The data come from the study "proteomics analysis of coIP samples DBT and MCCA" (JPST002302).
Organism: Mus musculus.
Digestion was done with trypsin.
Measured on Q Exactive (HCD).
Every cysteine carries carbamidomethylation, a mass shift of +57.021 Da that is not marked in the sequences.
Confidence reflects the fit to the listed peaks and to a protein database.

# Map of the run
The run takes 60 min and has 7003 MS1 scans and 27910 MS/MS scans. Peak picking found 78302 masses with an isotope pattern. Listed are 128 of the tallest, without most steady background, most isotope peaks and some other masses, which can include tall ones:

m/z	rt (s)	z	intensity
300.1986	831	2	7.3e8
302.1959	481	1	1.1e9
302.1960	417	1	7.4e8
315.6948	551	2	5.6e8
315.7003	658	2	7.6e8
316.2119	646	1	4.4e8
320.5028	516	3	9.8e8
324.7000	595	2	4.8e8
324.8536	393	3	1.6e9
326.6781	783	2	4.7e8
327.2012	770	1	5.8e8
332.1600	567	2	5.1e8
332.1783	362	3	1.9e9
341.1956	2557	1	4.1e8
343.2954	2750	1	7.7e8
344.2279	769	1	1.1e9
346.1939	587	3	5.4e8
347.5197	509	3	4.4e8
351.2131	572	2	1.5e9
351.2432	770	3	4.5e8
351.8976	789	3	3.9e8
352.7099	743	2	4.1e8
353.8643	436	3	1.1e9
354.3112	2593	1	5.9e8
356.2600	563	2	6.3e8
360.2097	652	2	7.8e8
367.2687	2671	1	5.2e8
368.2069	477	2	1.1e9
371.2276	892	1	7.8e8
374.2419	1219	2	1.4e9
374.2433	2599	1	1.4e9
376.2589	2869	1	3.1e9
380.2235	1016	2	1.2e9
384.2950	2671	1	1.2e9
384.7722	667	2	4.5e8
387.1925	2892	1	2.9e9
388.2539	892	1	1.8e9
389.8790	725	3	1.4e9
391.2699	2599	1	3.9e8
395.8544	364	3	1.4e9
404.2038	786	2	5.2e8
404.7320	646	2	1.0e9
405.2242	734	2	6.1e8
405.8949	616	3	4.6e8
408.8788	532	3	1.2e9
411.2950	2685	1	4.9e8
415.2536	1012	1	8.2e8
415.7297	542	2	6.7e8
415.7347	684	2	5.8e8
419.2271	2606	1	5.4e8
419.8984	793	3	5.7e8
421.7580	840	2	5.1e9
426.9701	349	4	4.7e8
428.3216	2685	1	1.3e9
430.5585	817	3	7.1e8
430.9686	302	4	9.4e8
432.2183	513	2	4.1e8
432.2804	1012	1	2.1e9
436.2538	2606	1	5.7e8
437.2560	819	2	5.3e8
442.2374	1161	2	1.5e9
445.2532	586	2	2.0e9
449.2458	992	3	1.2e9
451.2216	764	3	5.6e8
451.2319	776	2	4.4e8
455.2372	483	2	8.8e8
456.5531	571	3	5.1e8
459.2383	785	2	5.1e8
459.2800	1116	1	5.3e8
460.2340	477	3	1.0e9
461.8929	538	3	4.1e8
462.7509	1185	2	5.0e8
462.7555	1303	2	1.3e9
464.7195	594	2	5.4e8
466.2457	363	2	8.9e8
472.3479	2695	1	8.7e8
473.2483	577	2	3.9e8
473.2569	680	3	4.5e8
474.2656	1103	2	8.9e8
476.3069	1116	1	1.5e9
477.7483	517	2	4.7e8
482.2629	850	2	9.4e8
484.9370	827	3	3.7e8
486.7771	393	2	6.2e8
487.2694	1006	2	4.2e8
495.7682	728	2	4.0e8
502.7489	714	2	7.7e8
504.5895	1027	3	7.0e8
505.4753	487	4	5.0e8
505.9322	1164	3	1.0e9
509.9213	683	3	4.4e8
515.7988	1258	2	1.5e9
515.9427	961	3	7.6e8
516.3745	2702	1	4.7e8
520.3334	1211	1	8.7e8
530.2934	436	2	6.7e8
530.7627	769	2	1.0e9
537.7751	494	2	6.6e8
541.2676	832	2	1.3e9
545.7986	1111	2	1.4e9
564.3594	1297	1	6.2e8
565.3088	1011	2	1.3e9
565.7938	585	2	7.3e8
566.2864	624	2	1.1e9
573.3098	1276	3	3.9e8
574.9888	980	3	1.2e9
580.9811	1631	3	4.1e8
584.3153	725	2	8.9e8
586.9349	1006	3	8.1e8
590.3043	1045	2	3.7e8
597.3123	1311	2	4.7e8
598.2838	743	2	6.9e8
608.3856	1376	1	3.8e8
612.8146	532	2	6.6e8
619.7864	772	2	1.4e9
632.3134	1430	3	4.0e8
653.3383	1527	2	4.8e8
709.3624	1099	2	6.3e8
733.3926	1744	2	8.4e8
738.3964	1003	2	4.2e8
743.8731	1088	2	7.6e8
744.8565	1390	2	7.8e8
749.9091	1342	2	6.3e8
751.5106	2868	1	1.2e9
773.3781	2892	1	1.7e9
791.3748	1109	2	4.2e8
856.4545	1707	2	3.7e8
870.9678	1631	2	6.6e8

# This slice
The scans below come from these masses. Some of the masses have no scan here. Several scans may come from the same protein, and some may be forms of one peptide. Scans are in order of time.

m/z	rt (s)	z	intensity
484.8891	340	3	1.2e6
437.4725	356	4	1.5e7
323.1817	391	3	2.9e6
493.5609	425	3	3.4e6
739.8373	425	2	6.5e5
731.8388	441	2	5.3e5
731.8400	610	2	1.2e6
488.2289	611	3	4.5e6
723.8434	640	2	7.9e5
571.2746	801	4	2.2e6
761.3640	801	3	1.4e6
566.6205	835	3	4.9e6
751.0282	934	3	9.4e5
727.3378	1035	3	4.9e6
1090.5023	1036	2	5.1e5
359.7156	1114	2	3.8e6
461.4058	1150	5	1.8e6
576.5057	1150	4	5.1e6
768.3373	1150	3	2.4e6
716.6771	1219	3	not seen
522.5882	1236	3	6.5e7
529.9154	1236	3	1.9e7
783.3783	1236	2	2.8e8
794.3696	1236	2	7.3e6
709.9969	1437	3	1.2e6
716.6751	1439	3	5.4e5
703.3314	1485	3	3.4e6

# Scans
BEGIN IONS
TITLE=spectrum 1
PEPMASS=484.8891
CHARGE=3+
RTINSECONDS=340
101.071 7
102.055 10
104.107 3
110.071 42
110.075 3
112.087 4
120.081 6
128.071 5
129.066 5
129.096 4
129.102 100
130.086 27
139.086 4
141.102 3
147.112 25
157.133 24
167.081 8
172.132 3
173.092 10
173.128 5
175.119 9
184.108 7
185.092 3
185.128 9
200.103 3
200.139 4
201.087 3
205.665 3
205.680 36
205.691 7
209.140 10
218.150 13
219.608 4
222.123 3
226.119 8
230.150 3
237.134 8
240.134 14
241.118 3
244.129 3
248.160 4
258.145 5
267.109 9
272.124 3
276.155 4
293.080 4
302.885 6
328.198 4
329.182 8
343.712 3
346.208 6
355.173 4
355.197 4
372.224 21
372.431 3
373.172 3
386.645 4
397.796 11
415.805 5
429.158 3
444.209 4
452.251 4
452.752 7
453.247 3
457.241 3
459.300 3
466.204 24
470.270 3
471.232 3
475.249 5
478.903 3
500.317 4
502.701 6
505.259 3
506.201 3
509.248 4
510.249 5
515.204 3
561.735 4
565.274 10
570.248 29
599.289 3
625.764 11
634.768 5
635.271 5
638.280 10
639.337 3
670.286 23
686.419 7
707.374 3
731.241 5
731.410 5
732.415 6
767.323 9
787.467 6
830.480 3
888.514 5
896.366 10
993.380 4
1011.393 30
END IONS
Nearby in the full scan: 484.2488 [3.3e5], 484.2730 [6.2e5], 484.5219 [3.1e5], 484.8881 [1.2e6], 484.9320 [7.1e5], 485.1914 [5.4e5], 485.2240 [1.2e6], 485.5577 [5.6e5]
Interpretation: LAEKDEEM(diox)EQAK
Certainty: 90%
Also possible: none close
Protein: Myosin-6 (Myh6, Q02566) (or a close relative)
Marked peaks:
  101.071 Imm-Q
  102.055 Imm-E
  129.102 y1-18
  130.086 y1-17
  147.112 y1
  157.133 a2
  185.128 b2
  200.139 y2-18
  218.150 y2
  328.198 y3-18
  329.182 y3-17
  346.208 y3
  373.172 internal EKD
  444.209 internal AEKD
  457.241 y4-18
  475.249 y4
  506.201 y8^2
  561.735 y9-17^2
  570.248 y9^2
  625.764 y10-18^2
  634.768 y10^2
  635.271 y10^2+i
  638.280 y5
  670.286 y11^2
  767.323 y6
  896.366 y7
  993.380 y8-18
  1011.393 y8

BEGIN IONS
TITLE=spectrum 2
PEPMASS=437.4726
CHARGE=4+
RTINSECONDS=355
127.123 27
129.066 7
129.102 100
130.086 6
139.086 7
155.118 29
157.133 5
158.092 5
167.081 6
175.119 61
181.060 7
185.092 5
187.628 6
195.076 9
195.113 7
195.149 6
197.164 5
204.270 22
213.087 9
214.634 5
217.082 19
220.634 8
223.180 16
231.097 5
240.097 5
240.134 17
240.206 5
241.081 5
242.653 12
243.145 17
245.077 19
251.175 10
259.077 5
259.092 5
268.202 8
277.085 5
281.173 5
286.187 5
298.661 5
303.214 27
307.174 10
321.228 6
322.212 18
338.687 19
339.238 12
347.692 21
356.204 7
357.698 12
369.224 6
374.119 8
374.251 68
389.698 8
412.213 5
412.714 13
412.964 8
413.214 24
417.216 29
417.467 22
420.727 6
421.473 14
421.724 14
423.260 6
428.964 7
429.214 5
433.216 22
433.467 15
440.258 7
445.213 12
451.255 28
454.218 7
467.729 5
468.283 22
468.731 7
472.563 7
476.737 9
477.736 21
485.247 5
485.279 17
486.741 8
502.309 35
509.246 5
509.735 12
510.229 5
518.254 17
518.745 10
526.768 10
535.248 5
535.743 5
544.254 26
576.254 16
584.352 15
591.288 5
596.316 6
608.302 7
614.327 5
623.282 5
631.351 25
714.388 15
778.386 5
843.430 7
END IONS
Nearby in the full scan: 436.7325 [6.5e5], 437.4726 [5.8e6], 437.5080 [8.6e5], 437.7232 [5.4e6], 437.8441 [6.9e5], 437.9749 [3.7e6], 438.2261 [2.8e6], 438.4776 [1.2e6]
Interpretation: KLAEK(ac)DEEMEQAKR
Certainty: 80%
Also possible: K(ac)LAEKDEEMEQAKR (10%)
Protein: Myosin-6 (Myh6, Q02566) (or a close relative)
Marked peaks under the best match:
  158.092 y1-17
  175.119 y1
  187.628 y3^2
  243.145 y4-17^2
  286.187 y2-17
  303.214 y2
  307.174 y5-18^2
  374.119 internal DEE
  374.251 y3
  433.216 precursor-17^4
  433.467 precursor-17^4+i
  485.279 y4-17
  502.309 y4
  614.327 y5-17
  623.282 b10^2
  631.351 y5

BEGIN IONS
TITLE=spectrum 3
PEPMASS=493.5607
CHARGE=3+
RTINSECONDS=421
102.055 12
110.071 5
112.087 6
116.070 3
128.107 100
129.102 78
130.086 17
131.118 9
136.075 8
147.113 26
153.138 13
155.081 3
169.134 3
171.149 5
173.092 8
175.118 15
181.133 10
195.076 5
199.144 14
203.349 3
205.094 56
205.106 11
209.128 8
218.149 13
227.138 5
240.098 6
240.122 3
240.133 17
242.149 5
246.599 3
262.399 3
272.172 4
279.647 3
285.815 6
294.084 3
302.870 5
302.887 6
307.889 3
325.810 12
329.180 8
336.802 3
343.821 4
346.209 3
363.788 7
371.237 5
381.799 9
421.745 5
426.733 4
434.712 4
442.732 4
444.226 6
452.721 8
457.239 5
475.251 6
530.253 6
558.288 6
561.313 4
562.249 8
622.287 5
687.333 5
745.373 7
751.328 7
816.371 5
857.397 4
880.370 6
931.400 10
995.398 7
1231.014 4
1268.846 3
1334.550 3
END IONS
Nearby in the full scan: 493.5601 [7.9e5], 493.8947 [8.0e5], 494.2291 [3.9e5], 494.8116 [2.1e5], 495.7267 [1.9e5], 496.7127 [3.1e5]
Relative to scan 1, this peptide measures about 26.01 Da heavier. Shared peaks include scan 1's y1, y2, y3 and y4.
Interpretation: (ac)-LAEKDEEM(ox)EQAK
Certainty: 99%
Also possible: none close
Protein: Myosin-6 (Myh6, Q02566) (or a close relative)
Marked peaks:
  102.055 Imm-E
  128.107 a1
  129.102 y1-18
  130.086 y1-17
  147.113 y1
  199.144 a2
  209.128 b2-18
  218.149 y2
  227.138 b2
  329.180 y3-17
  346.209 y3
  457.239 y4-18
  475.251 y4
  530.253 y9-64^2
  558.288 y5-64
  562.249 y9^2
  622.287 y5
  687.333 y6-64
  751.328 y6
  816.371 y7-64
  880.370 y7
  931.400 y8-64
  995.398 y8

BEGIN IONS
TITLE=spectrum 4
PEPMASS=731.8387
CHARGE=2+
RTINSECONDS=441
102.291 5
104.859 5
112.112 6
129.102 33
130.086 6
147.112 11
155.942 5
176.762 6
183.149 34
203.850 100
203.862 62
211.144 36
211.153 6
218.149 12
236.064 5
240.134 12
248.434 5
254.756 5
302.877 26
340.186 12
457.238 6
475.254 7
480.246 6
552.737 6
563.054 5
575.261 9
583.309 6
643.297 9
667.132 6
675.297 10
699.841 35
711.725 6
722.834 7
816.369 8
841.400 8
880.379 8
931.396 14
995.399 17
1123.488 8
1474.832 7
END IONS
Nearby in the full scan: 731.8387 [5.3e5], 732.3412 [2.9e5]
Relative to scan 3, the neutral mass is about 16.00 Da lighter. Shared peaks include that scan's y1, y2, y4, y7 and y8. Shifted by that mass: scan 3's b2 to 211.144.
Interpretation: (+26)-LAEKDEEM(ox)EQAK
Certainty: 70%
Also possible: none close
Protein: Myosin-6 (Myh6, Q02566) (or a close relative), if the peptide is right
Marked peaks:
  112.112 a1
  129.102 y1-18
  130.086 y1-17
  147.112 y1
  183.149 a2
  211.144 b2
  218.149 y2
  340.186 b3
  457.238 y4-18
  475.254 y4
  583.309 b5
  699.841 precursor-64^2
  722.834 precursor-18^2
  816.369 y7-64
  841.400 b7
  880.379 y7
  931.396 y8-64
  995.399 y8
  1123.488 y9

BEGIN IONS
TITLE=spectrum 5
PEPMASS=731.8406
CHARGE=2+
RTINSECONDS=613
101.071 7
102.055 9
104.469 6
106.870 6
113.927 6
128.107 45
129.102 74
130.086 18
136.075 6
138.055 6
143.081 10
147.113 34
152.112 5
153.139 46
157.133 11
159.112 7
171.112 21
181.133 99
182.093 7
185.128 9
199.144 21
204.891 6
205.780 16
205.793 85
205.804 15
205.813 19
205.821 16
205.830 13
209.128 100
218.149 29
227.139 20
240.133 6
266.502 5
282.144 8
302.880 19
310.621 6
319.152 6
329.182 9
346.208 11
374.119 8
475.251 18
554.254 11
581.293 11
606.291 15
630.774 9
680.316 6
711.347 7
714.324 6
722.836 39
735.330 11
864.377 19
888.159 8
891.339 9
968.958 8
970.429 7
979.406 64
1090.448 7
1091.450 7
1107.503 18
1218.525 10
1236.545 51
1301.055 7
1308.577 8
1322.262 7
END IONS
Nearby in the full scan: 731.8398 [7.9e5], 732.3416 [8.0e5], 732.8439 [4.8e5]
Against scan 3, this peptide measures about 15.99 Da lighter. Shared peaks include that scan's b2, y1, y2, y3 and y4. Moved by the same mass, divided by the ion's charge: that scan's y5 to 606.291, y6 to 735.330, y7 to 864.377, y8 to 979.406, y9^2 to 554.254.
Interpretation: (ac)-LAEKDEEMEQAK
Certainty: 99%
Also possible: none close
Protein: Myosin-6 (Myh6, Q02566) (or a close relative)
Marked peaks:
  101.071 Imm-Q
  102.055 Imm-E
  128.107 a1
  129.102 y1-18
  130.086 y1-17
  147.113 y1
  199.144 a2
  209.128 b2-18
  218.149 y2
  227.139 b2
  329.182 y3-17
  346.208 y3
  374.119 internal DEE
  475.251 y4
  554.254 y9^2
  581.293 b5-18
  606.291 y5
  722.836 precursor-18^2
  735.330 y6
  864.377 y7
  979.406 y8
  1107.503 y9
  1218.525 y10-18
  1236.545 y10

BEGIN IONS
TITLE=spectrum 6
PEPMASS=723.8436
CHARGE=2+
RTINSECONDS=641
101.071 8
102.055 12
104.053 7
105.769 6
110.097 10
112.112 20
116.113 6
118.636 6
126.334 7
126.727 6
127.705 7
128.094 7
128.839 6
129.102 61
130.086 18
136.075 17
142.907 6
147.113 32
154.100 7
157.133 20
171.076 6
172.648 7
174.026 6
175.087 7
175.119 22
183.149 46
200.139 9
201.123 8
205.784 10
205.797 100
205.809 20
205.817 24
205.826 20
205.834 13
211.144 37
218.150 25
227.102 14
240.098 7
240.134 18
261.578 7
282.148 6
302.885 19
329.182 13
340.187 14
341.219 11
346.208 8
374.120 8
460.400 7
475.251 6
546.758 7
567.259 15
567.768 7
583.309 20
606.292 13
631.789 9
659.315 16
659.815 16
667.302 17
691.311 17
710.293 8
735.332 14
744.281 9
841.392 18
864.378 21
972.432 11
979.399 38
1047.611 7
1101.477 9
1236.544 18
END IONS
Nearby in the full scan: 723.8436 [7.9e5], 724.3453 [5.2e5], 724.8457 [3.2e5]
Against scan 1, this peptide measures about 5.97 Da lighter. Shared peaks include scan 1's y1, y2, y3 and y4.
Interpretation: (+26)-LAEKDEEMEQAK
Certainty: 80%
Also possible: none close
Protein: Myosin-6 (Myh6, Q02566) (or a close relative), if the peptide is right
Marked peaks:
  101.071 Imm-Q
  102.055 Imm-E
  104.053 Imm-M
  112.112 a1
  129.102 y1-18
  130.086 y1-17
  147.113 y1
  183.149 a2
  200.139 y2-18
  201.123 y2-17
  211.144 b2
  218.150 y2
  329.182 y3-17
  340.187 b3
  346.208 y3
  374.120 internal DEE
  475.251 y4
  583.309 b5
  606.292 y5
  735.332 y6
  841.392 b7
  864.378 y7
  972.432 b8
  979.399 y8
  1101.477 b9
  1236.544 y10

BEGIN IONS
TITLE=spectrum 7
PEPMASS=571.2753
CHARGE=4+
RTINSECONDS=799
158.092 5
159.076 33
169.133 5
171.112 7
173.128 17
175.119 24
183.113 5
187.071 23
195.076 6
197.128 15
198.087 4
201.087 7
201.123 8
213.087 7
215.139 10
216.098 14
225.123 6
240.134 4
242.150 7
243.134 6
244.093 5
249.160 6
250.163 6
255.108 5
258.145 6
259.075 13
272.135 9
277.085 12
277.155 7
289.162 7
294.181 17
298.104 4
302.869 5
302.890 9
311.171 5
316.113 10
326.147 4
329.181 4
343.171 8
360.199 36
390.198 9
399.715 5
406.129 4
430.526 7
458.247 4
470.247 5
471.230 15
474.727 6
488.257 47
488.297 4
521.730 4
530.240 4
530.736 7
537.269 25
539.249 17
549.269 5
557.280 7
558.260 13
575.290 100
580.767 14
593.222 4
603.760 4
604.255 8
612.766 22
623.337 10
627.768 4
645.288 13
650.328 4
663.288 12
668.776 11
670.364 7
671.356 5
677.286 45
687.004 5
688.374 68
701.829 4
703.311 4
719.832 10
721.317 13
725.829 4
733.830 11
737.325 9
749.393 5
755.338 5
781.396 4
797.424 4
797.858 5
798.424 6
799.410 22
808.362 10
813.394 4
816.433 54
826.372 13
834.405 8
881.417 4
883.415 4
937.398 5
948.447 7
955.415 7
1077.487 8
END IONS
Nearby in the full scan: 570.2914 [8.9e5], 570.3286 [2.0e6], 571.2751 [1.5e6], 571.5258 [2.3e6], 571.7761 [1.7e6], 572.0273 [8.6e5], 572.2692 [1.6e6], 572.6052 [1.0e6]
Interpretation: KKM(diox)EGDLNEM(ox)EIQLSQANR
Certainty: 85%
Also possible: none close
Protein: Myosin-6 (Myh6, Q02566)
Marked peaks:
  158.092 y1-17
  159.076 internal EG-28
  173.128 internal LS-28
  175.119 y1
  183.113 internal LS-18
  187.071 internal EG
  198.087 internal SQ-18
  201.123 internal LS
  215.139 internal EI-28
  216.098 internal SQ
  225.123 internal EI-18
  242.150 internal IQ
  243.134 internal EI
  244.093 internal NE
  259.075 internal EM(ox)-18
  272.135 y2-17
  277.085 internal EM(ox)
  289.162 y2
  311.171 internal QLS-18
  329.181 internal QLS
  343.171 y3-17
  360.199 y3
  399.715 y7-18^2
  406.129 internal EM(ox)E
  470.247 y4-18
  471.230 y4-17
  474.727 b8^2
  488.257 y4
  530.240 b9-18^2
  530.736 b9-17^2
  539.249 b9^2
  549.269 b4
  557.280 y5-18
  558.260 y5-17
  575.290 y5
  603.760 b10-18^2
  604.255 b10-17^2
  612.766 b10^2
  668.776 b11-17^2
  670.364 y6-18
  677.286 b11^2
  688.374 y6
  703.311 b6-18
  721.317 b6
  733.830 b12^2
  797.858 b13^2
  798.424 y7-18
  799.410 y7-17
  816.433 y7
  834.405 b7
  948.447 b8
  1077.487 b9

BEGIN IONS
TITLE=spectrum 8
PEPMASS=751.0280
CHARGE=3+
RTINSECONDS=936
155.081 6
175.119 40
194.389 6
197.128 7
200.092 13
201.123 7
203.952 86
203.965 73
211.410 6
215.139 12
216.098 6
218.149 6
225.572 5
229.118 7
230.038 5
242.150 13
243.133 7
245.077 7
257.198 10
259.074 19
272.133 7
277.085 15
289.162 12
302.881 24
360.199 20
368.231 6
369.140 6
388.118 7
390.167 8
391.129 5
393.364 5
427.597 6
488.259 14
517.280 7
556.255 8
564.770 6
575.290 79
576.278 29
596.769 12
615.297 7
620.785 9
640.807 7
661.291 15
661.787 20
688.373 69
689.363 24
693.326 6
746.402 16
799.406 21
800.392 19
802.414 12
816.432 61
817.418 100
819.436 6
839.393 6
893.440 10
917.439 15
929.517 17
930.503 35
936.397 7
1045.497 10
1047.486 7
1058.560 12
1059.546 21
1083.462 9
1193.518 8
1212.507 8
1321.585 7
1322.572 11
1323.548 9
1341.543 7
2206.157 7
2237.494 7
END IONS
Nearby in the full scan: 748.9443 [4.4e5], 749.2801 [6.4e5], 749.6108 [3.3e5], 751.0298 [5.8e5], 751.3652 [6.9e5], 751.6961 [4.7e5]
Relative to scan 7, this peptide measures about 31.01 Da lighter. Recurring here: that scan's y1, y2, y3, y4, y5 and y6.
Interpretation: KKMEGDLNEM(ox)EIQ(deam)LSQANR
Certainty: 65%
Also possible: KKMEGDLN(deam)EM(ox)EIQLSQANR (30%)
Protein: Myosin-6 (Myh6, Q02566)
Marked peaks under the best match:
  175.119 y1
  201.123 internal LS
  215.139 internal EI-28
  216.098 internal SQ
  229.118 internal DL
  243.133 internal EI
  257.198 b2
  259.074 internal EM(ox)-18
  272.133 y2-17
  277.085 internal EM(ox)
  289.162 y2
  360.199 y3
  390.167 internal M(ox)EI
  391.129 internal NEM(ox)
  488.259 y4
  517.280 b4
  575.290 y5
  596.769 b10^2
  661.291 b11^2
  661.787 b11^2+i
  688.373 y6
  799.406 y7-18
  800.392 y7-17
  802.414 b7
  817.418 y7
  839.393 y14^2
  930.503 y8
  1045.497 b9
  1059.546 y9
  1321.585 b11

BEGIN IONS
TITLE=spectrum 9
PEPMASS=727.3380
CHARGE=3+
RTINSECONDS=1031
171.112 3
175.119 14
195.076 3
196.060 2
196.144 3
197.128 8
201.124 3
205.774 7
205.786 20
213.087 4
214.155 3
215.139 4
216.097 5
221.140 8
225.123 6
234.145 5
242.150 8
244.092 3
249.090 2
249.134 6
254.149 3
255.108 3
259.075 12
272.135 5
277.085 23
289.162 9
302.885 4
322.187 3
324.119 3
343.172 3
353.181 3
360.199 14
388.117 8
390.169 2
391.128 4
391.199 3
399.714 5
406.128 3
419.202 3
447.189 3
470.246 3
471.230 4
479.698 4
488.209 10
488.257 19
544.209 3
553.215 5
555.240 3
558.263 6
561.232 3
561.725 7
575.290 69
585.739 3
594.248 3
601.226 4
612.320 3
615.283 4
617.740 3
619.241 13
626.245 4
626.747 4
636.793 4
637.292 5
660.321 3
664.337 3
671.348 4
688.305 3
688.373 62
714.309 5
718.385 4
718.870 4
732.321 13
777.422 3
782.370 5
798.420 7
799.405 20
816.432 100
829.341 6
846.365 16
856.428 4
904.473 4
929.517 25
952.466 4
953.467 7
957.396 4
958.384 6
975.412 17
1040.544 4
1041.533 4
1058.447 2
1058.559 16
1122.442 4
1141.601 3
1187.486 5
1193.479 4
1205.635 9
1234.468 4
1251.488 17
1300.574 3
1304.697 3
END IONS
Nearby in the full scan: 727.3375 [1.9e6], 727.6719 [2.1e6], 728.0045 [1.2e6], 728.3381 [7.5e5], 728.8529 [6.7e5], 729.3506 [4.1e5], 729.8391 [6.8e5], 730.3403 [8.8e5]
Relative to scan 7, this peptide measures about 102.08 Da lighter. Shared peaks include scan 7's y1, y2, y3, y4, y5, y6 and y7. Shifted by that mass: that scan's b4 to 447.189 (b3 here), b6 to 619.241 (b5 here), b7 to 732.321 (b6 here), b8 to 846.365 (b7 here), b9 to 975.412 (b8 here).
Interpretation: (ac)-KM(ox)EGDLNEM(ox)EIQLSQANR
Certainty: 99%
Also possible: none close
Protein: Myosin-6 (Myh6, Q02566)
Marked peaks:
  171.112 b1
  175.119 y1
  201.124 internal LS
  214.155 internal IQ-28
  216.097 internal SQ
  242.150 internal IQ
  244.092 internal NE
  249.090 internal M(ox)E-28
  254.149 b2-64
  259.075 internal M(ox)E-18
  272.135 y2-17
  277.085 internal M(ox)E
  289.162 y2
  343.172 y3-17
  360.199 y3
  388.117 internal EM(ox)E-18
  390.169 internal M(ox)EI
  391.128 internal NEM(ox)
  399.714 y7-18^2
  406.128 internal EM(ox)E
  447.189 b3
  470.246 y4-18
  471.230 y4-17
  479.698 b8-17^2
  488.209 b8^2
  488.257 y4
  553.215 b9-17^2
  555.240 b5-64
  558.263 y5-17
  561.725 b9^2
  575.290 y5
  601.226 b5-18
  617.740 b10-17^2
  619.241 b5
  626.245 b10^2
  626.747 b10^2+i
  671.348 y6-17
  688.373 y6
  714.309 b6-18
  732.321 b6
  782.370 b7-64
  798.420 y7-18
  799.405 y7-17
  816.432 y7
  829.341 b7-17
  846.365 b7
  929.517 y8
  957.396 b8-18
  958.384 b8-17
  975.412 b8
  1040.544 y9-18
  1041.533 y9-17
  1058.447 b9-64
  1058.559 y9
  1122.442 b9
  1141.601 y10-64
  1187.486 b10-64
  1234.468 b10-17
  1251.488 b10
  1300.574 b11-64

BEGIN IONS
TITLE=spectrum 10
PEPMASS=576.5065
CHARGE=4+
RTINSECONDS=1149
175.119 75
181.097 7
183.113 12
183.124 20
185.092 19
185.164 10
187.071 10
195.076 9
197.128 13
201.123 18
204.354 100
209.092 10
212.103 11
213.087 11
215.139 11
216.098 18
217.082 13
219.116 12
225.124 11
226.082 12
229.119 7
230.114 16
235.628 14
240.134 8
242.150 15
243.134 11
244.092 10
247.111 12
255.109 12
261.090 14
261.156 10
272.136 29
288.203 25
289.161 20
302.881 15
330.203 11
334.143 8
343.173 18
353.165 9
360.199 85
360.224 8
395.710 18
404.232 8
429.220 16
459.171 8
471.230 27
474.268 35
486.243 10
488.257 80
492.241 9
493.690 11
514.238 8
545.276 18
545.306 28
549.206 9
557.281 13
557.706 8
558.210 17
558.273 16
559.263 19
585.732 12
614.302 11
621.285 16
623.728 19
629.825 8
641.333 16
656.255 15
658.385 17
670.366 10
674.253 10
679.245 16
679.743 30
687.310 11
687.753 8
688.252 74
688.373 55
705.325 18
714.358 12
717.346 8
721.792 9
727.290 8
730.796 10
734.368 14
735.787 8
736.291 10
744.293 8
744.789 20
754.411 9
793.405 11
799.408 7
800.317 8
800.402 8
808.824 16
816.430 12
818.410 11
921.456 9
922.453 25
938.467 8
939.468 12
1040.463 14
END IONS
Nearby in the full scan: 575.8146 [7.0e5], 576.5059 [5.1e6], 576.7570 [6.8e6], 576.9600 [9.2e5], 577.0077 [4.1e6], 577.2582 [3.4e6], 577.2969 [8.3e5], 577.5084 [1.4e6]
Against scan 7, this peptide measures about 20.92 Da heavier. Recurring here: scan 7's y1, y2, y3, y4, y6 and y7. Shifted by that mass, divided by the ion's charge: scan 7's b11^2 to 687.753, b12^2 to 744.293.
Interpretation: KKM(ox)EGDLNEMEIQLSQANR plus an iron(III) ion in place of three protons (+52.911 Da), site not determined
Certainty: 90%
Also possible: none close
Protein: Myosin-6 (Myh6, Q02566)
Marked peaks:
  175.119 y1
  272.136 y2-17
  289.161 y2
  343.173 y3-17
  353.165 b6^2
  360.199 y3
  404.232 b3
  471.230 y4-17
  488.257 y4
  557.281 y5-18
  557.706 b9^2
  670.366 y6-18
  687.310 b6-18
  687.753 b11^2
  688.373 y6
  705.325 b6
  744.293 b12^2
  754.411 b7-64
  799.408 y7-17
  800.402 b7-18
  816.430 y7
  818.410 b7

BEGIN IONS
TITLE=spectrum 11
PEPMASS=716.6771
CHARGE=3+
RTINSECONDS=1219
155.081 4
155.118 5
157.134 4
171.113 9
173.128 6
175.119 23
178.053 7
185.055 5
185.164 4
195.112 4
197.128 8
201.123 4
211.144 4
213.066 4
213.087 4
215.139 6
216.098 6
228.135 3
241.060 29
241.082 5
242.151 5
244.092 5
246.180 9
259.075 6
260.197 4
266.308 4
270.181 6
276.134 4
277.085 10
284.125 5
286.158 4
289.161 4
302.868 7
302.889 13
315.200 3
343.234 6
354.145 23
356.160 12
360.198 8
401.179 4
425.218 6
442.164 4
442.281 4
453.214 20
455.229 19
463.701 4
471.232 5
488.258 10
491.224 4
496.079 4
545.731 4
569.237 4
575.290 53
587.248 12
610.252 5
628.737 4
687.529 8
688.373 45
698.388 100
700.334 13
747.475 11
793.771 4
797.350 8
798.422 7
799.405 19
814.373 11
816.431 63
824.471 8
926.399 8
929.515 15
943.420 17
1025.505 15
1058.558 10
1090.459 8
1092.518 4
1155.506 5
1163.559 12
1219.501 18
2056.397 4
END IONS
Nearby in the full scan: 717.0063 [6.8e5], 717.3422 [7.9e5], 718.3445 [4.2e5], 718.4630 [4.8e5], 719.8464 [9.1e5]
Compared with scan 9, the neutral mass is about 31.98 Da lighter. Shared peaks include scan 9's y2, y3, y4, y5, y6, y7, y8 and y9. Shifted by that mass, divided by the ion's charge: that scan's b9 to 1090.459, b9^2 to 545.731, b10 to 1219.501, b10^2 to 610.252.
Interpretation: K(ac)MEGDLNEMEIQLSQANR
Certainty: 55%
Also possible: (ac)-KMEGDLNEMEIQLSQANR (45%)
Protein: Myosin-6 (Myh6, Q02566)
Marked peaks under the best match:
  175.119 y1
  289.161 y2
  360.198 y3
  401.179 internal SQAN
  471.232 y4-17
  488.258 y4
  545.731 b9^2
  575.290 y5
  610.252 b10^2
  688.373 y6
  798.422 y7-18
  799.405 y7-17
  816.431 y7
  929.515 y8
  1058.558 y9
  1090.459 b9
  1219.501 b10

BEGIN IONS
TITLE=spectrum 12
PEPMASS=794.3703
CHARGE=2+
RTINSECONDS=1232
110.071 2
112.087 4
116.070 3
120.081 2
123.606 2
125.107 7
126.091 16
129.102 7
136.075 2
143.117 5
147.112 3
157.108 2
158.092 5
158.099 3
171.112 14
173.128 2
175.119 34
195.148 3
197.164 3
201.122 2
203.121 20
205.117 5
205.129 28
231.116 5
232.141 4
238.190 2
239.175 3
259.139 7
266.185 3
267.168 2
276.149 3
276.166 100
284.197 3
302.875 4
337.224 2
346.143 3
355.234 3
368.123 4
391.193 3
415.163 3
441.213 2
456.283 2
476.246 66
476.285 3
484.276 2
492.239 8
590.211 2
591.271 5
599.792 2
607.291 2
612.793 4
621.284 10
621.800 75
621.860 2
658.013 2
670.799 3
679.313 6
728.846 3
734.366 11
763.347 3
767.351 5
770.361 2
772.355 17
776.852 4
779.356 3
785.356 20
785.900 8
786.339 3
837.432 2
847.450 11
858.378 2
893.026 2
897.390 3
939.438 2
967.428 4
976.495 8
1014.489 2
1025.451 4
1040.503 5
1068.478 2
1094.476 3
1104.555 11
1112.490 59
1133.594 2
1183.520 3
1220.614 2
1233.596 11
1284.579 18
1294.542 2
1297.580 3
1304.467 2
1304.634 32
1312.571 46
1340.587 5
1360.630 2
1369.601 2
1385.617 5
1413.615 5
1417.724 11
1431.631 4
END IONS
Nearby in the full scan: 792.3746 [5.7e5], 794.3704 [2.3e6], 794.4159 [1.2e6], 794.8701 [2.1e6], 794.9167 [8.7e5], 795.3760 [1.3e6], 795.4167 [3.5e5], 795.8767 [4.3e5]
Interpretation: MVDSLQTSLDAETR with a sodium ion in place of a proton (+21.982 Da); the site is not settled
Certainty: 90%
Also possible: none close
Protein: Myosin-6 (Myh6, Q02566) (or a close relative)
Marked peaks:
  112.087 Imm-R-17
  157.108 y1-18
  158.092 y1-17
  173.128 internal SL-28
  175.119 y1
  201.122 internal SL
  203.121 a2
  231.116 b2
  259.139 y2-17
  276.166 y2
  368.123 b3
  476.246 y4
  591.271 y5
  670.799 y12-17^2
  679.313 y12^2
  728.846 y13^2
  785.356 precursor-18^2
  1094.476 b10-18
  1112.490 b10
  1183.520 b11
  1220.614 y11
  1284.579 a12
  1312.571 b12
  1340.587 y12-17
  1385.617 a13
  1413.615 b13

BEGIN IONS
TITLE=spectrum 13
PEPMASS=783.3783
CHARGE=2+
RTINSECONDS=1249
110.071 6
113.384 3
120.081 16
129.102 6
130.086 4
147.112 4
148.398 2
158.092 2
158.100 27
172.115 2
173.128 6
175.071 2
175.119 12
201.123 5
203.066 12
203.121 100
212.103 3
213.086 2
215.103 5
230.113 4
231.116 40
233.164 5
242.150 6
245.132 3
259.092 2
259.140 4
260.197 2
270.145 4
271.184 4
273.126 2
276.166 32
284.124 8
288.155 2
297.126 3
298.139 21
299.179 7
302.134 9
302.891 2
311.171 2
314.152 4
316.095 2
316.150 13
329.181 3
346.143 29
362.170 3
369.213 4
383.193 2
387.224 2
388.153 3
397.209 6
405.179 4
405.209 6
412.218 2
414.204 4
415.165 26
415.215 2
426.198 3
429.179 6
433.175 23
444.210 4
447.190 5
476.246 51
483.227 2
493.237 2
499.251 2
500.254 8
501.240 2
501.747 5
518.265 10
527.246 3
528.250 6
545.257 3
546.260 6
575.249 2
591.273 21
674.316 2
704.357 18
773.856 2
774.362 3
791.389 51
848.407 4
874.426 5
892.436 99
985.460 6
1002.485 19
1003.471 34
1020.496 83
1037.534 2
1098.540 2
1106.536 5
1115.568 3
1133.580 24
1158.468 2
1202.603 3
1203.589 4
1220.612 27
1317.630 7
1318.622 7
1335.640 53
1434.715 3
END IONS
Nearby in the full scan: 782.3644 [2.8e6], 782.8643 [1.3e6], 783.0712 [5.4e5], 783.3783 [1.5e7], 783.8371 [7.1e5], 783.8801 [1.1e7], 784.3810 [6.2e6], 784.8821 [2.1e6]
Against scan 12, the neutral mass is about 21.98 Da lighter. Recurring here: that scan's b2, y1, y2, y4, y5 and y11. Moved by the same mass: scan 12's b3 to 346.143.
Interpretation: MVDSLQTSLDAETR
Certainty: 99%
Also possible: none close
Protein: Myosin-6 (Myh6, Q02566) (or a close relative)
Marked peaks:
  158.092 y1-17
  173.128 internal SL-28
  175.071 internal DS-28
  175.119 y1
  201.123 internal SL
  203.066 internal DS
  203.121 a2
  212.103 internal QT-18
  215.103 internal VD
  230.113 internal QT
  231.116 b2
  242.150 internal LQ
  259.140 y2-17
  276.166 y2
  284.124 internal VDS-18
  298.139 internal DSL-18
  302.134 internal VDS
  311.171 internal SLQ-18
  316.150 internal DSL
  329.181 internal SLQ
  346.143 b3
  405.179 a4
  405.209 y3
  415.165 b4-18
  415.215 internal VDSL
  433.175 b4
  444.210 internal DSLQ
  476.246 y4
  501.747 y9-18^2
  518.265 a5
  528.250 b5-18
  546.260 b5
  591.273 y5
  674.316 b6
  704.357 y6
  791.389 y7
  874.426 y8-18
  892.436 y8
  1002.485 y9-18
  1003.471 y9-17
  1020.496 y9
  1115.568 y10-18
  1133.580 y10
  1202.603 y11-18
  1203.589 y11-17
  1220.612 y11
  1317.630 y12-18
  1318.622 y12-17
  1335.640 y12
  1434.715 y13

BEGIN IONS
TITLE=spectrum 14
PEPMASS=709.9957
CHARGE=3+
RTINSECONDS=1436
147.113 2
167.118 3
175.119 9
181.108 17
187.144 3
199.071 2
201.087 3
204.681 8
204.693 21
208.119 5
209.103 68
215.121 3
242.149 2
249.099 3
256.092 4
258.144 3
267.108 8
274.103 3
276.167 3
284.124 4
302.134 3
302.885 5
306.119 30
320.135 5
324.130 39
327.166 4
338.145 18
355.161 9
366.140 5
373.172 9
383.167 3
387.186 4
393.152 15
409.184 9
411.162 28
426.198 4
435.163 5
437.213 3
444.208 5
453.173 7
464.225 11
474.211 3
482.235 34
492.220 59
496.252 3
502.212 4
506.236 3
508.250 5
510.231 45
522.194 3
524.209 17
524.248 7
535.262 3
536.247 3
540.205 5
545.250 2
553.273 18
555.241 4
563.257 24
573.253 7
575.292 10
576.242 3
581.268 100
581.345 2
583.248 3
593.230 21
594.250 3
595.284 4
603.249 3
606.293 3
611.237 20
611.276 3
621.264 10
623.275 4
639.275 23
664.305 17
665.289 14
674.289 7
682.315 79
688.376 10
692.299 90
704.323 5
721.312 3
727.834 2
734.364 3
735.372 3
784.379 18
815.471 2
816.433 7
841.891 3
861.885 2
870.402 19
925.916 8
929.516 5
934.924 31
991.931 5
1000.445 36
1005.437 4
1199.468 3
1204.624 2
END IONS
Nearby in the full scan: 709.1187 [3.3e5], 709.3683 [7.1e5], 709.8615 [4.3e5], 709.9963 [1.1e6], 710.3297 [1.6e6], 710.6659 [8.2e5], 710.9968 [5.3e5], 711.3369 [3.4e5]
Interpretation: KMEGDLNEMEIQLSQANR and a sodium ion in place of a proton (+21.982 Da), position not fixed by the fragments
Certainty: 40%
Also possible: none close
Protein: Myosin-6 (Myh6, Q02566), if the peptide is right
Marked peaks:
  175.119 y1
  575.292 y5
  606.293 y10^2
  688.376 y6
  704.323 precursor-17^3
  727.834 y12^2
  784.379 y13^2
  816.433 y7
  841.891 y14^2
  861.885 y15-17^2
  870.402 y15^2
  925.916 y16-18^2
  929.516 y8
  934.924 y16^2
  991.931 y17-17^2
  1000.445 y17^2
  1199.468 b10

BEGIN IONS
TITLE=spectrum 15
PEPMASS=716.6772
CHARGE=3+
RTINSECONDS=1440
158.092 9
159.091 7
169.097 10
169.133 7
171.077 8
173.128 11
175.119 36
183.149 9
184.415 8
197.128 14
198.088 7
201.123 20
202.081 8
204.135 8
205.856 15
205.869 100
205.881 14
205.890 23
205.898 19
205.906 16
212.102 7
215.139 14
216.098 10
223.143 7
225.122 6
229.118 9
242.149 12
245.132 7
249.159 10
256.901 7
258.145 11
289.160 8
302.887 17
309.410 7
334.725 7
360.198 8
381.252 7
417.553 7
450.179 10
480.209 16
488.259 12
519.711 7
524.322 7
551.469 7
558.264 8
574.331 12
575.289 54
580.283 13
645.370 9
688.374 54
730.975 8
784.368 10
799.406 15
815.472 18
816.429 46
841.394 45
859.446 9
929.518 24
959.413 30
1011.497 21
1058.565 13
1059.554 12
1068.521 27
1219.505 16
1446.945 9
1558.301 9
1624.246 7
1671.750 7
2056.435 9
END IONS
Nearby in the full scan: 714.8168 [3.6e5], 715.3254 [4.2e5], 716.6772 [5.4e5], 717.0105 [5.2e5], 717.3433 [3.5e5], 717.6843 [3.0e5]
Against scan 9, the neutral mass is about 31.98 Da lighter. Recurring here: scan 9's y2, y3, y4, y5, y6, y7, y8 and y9. Moved by the same mass: that scan's b10 to 1219.505.
Interpretation: K(ac)MEGDLNEMEIQLSQANR
Certainty: 55%
Also possible: (ac)-KMEGDLNEMEIQLSQANR (45%)
Protein: Myosin-6 (Myh6, Q02566)
Marked peaks under the best match:
  158.092 y1-17
  175.119 y1
  216.098 b3^2
  289.160 y2
  360.198 y3
  480.209 b8^2
  488.259 y4
  558.264 y5-17
  575.289 y5
  688.374 y6
  799.406 y7-17
  816.429 y7
  929.518 y8
  959.413 b8
  1058.565 y9
  1219.505 b10

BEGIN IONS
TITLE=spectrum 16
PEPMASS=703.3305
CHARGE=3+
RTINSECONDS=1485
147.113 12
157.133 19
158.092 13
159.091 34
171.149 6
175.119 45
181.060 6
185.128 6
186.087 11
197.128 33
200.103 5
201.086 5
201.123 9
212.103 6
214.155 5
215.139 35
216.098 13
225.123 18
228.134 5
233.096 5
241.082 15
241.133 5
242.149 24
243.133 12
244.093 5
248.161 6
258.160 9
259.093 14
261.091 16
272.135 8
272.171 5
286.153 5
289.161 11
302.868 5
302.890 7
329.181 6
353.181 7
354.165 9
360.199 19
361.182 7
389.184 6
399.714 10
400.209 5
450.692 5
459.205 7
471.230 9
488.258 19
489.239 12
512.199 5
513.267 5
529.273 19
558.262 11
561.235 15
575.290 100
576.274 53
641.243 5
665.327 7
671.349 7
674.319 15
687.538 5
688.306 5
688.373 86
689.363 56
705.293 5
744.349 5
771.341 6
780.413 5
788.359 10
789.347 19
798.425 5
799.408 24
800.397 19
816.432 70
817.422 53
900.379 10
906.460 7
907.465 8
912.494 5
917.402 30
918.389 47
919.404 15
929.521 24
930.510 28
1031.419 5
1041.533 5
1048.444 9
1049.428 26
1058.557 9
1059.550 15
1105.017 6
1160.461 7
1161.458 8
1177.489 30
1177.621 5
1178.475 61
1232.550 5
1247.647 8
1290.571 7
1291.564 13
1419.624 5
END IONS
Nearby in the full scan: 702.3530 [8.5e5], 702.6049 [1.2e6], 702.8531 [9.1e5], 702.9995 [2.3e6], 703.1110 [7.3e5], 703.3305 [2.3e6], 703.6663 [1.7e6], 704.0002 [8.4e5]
Interpretation: KMEGDLN(deam)EMEIQLSQANR at M+1
Certainty: 90%
Also possible: none close
Protein: Myosin-6 (Myh6, Q02566)
Marked peaks:
  158.092 y1-17
  175.119 y1
  186.087 internal AN
  200.103 internal QA
  201.123 internal LS
  214.155 internal IQ-28
  215.139 internal EI-28
  216.098 internal SQ
  225.123 internal EI-18
  233.096 internal ME-28
  242.149 internal IQ
  243.133 internal EI
  261.091 internal ME
  272.135 y2-17
  289.161 y2
  329.181 internal QLS
  360.199 y3
  389.184 b3
  399.714 y7-18^2
  400.209 y7-17^2
  450.692 b8-18^2
  471.230 y4-17
  488.258 y4
  558.262 y5-17
  561.235 b5
  575.290 y5
  671.349 y6-17
  674.319 b6
  688.373 y6
  771.341 b7-18
  789.347 b7
  798.425 y7-18
  799.408 y7-17
  816.432 y7
  900.379 b8-18
  912.494 y8-17
  918.389 b8
  929.521 y8
  1031.419 b9-18
  1041.533 y9-17
  1049.428 b9
  1058.557 y9
  1160.461 b10-18
  1161.458 b10-18+i
  1178.475 b10
  1291.564 b11
  1419.624 b12

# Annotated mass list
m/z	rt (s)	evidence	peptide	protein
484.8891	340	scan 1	LAEKDEEM(diox)EQAK	Myh6 (or a close relative)
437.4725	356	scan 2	KLAEK(ac)DEEMEQAKR (site uncertain)	Myh6 (or a close relative)
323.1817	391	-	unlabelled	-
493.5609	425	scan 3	(ac)-LAEKDEEM(ox)EQAK	Myh6 (or a close relative)
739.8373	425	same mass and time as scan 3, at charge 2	(ac)-LAEKDEEM(ox)EQAK	Myh6 (or a close relative)
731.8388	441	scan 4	(+26)-LAEKDEEM(ox)EQAK (uncertain)	Myh6 (or a close relative), if the peptide is right
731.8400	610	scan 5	(ac)-LAEKDEEMEQAK	Myh6 (or a close relative)
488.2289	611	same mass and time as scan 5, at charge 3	(ac)-LAEKDEEMEQAK	Myh6 (or a close relative)
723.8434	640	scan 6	(+26)-LAEKDEEMEQAK (uncertain)	Myh6 (or a close relative), if the peptide is right
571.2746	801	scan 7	KKM(diox)EGDLNEM(ox)EIQLSQANR	Myh6
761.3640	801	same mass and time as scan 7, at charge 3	KKM(diox)EGDLNEM(ox)EIQLSQANR	Myh6
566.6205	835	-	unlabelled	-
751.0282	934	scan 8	KKMEGDLNEM(ox)EIQ(deam)LSQANR (site uncertain)	Myh6
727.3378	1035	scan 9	(ac)-KM(ox)EGDLNEM(ox)EIQLSQANR	Myh6
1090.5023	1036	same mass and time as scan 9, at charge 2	(ac)-KM(ox)EGDLNEM(ox)EIQLSQANR	Myh6
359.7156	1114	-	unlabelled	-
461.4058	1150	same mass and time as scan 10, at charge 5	KKM(ox)EGDLNEMEIQLSQANR with an iron(III) ion in place of three protons (+52.911 Da) (unlocalised)	Myh6
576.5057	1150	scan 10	KKM(ox)EGDLNEMEIQLSQANR, carrying an iron(III) ion in place of three protons (+52.911 Da) at an undetermined site	Myh6
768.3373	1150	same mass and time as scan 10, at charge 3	KKM(ox)EGDLNEMEIQLSQANR with an iron(III) ion in place of three protons (+52.911 Da); the site is not settled	Myh6
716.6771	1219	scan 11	K(ac)MEGDLNEMEIQLSQANR (site uncertain)	Myh6
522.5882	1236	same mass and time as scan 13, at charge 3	MVDSLQTSLDAETR	Myh6 (or a close relative)
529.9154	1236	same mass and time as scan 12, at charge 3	MVDSLQTSLDAETR, carrying a sodium ion in place of a proton (+21.982 Da) at an undetermined site	Myh6 (or a close relative)
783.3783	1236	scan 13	MVDSLQTSLDAETR	Myh6 (or a close relative)
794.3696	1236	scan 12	MVDSLQTSLDAETR and a sodium ion in place of a proton (+21.982 Da), position not fixed by the fragments	Myh6 (or a close relative)
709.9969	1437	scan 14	KMEGDLNEMEIQLSQANR and a sodium ion in place of a proton (+21.982 Da), position not fixed by the fragments (only a guess)	Myh6, if the peptide is right
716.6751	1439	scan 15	K(ac)MEGDLNEMEIQLSQANR (site uncertain)	Myh6
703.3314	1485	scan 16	KMEGDLN(deam)EMEIQLSQANR at M+1	Myh6

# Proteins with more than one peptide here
- Scans 1, 2, 3, 5, 7, 8, 9, 10, 11, 12, 13, 15 and 16: 5 peptides of Myosin-6 (Myh6, Q02566). These scans cover residues 1577-1590, 1595-1608 and 1618-1636 of its 1938 residues. 3 of the peptides could also come from a close relative. Scans 4, 6 and 14 may belong here too.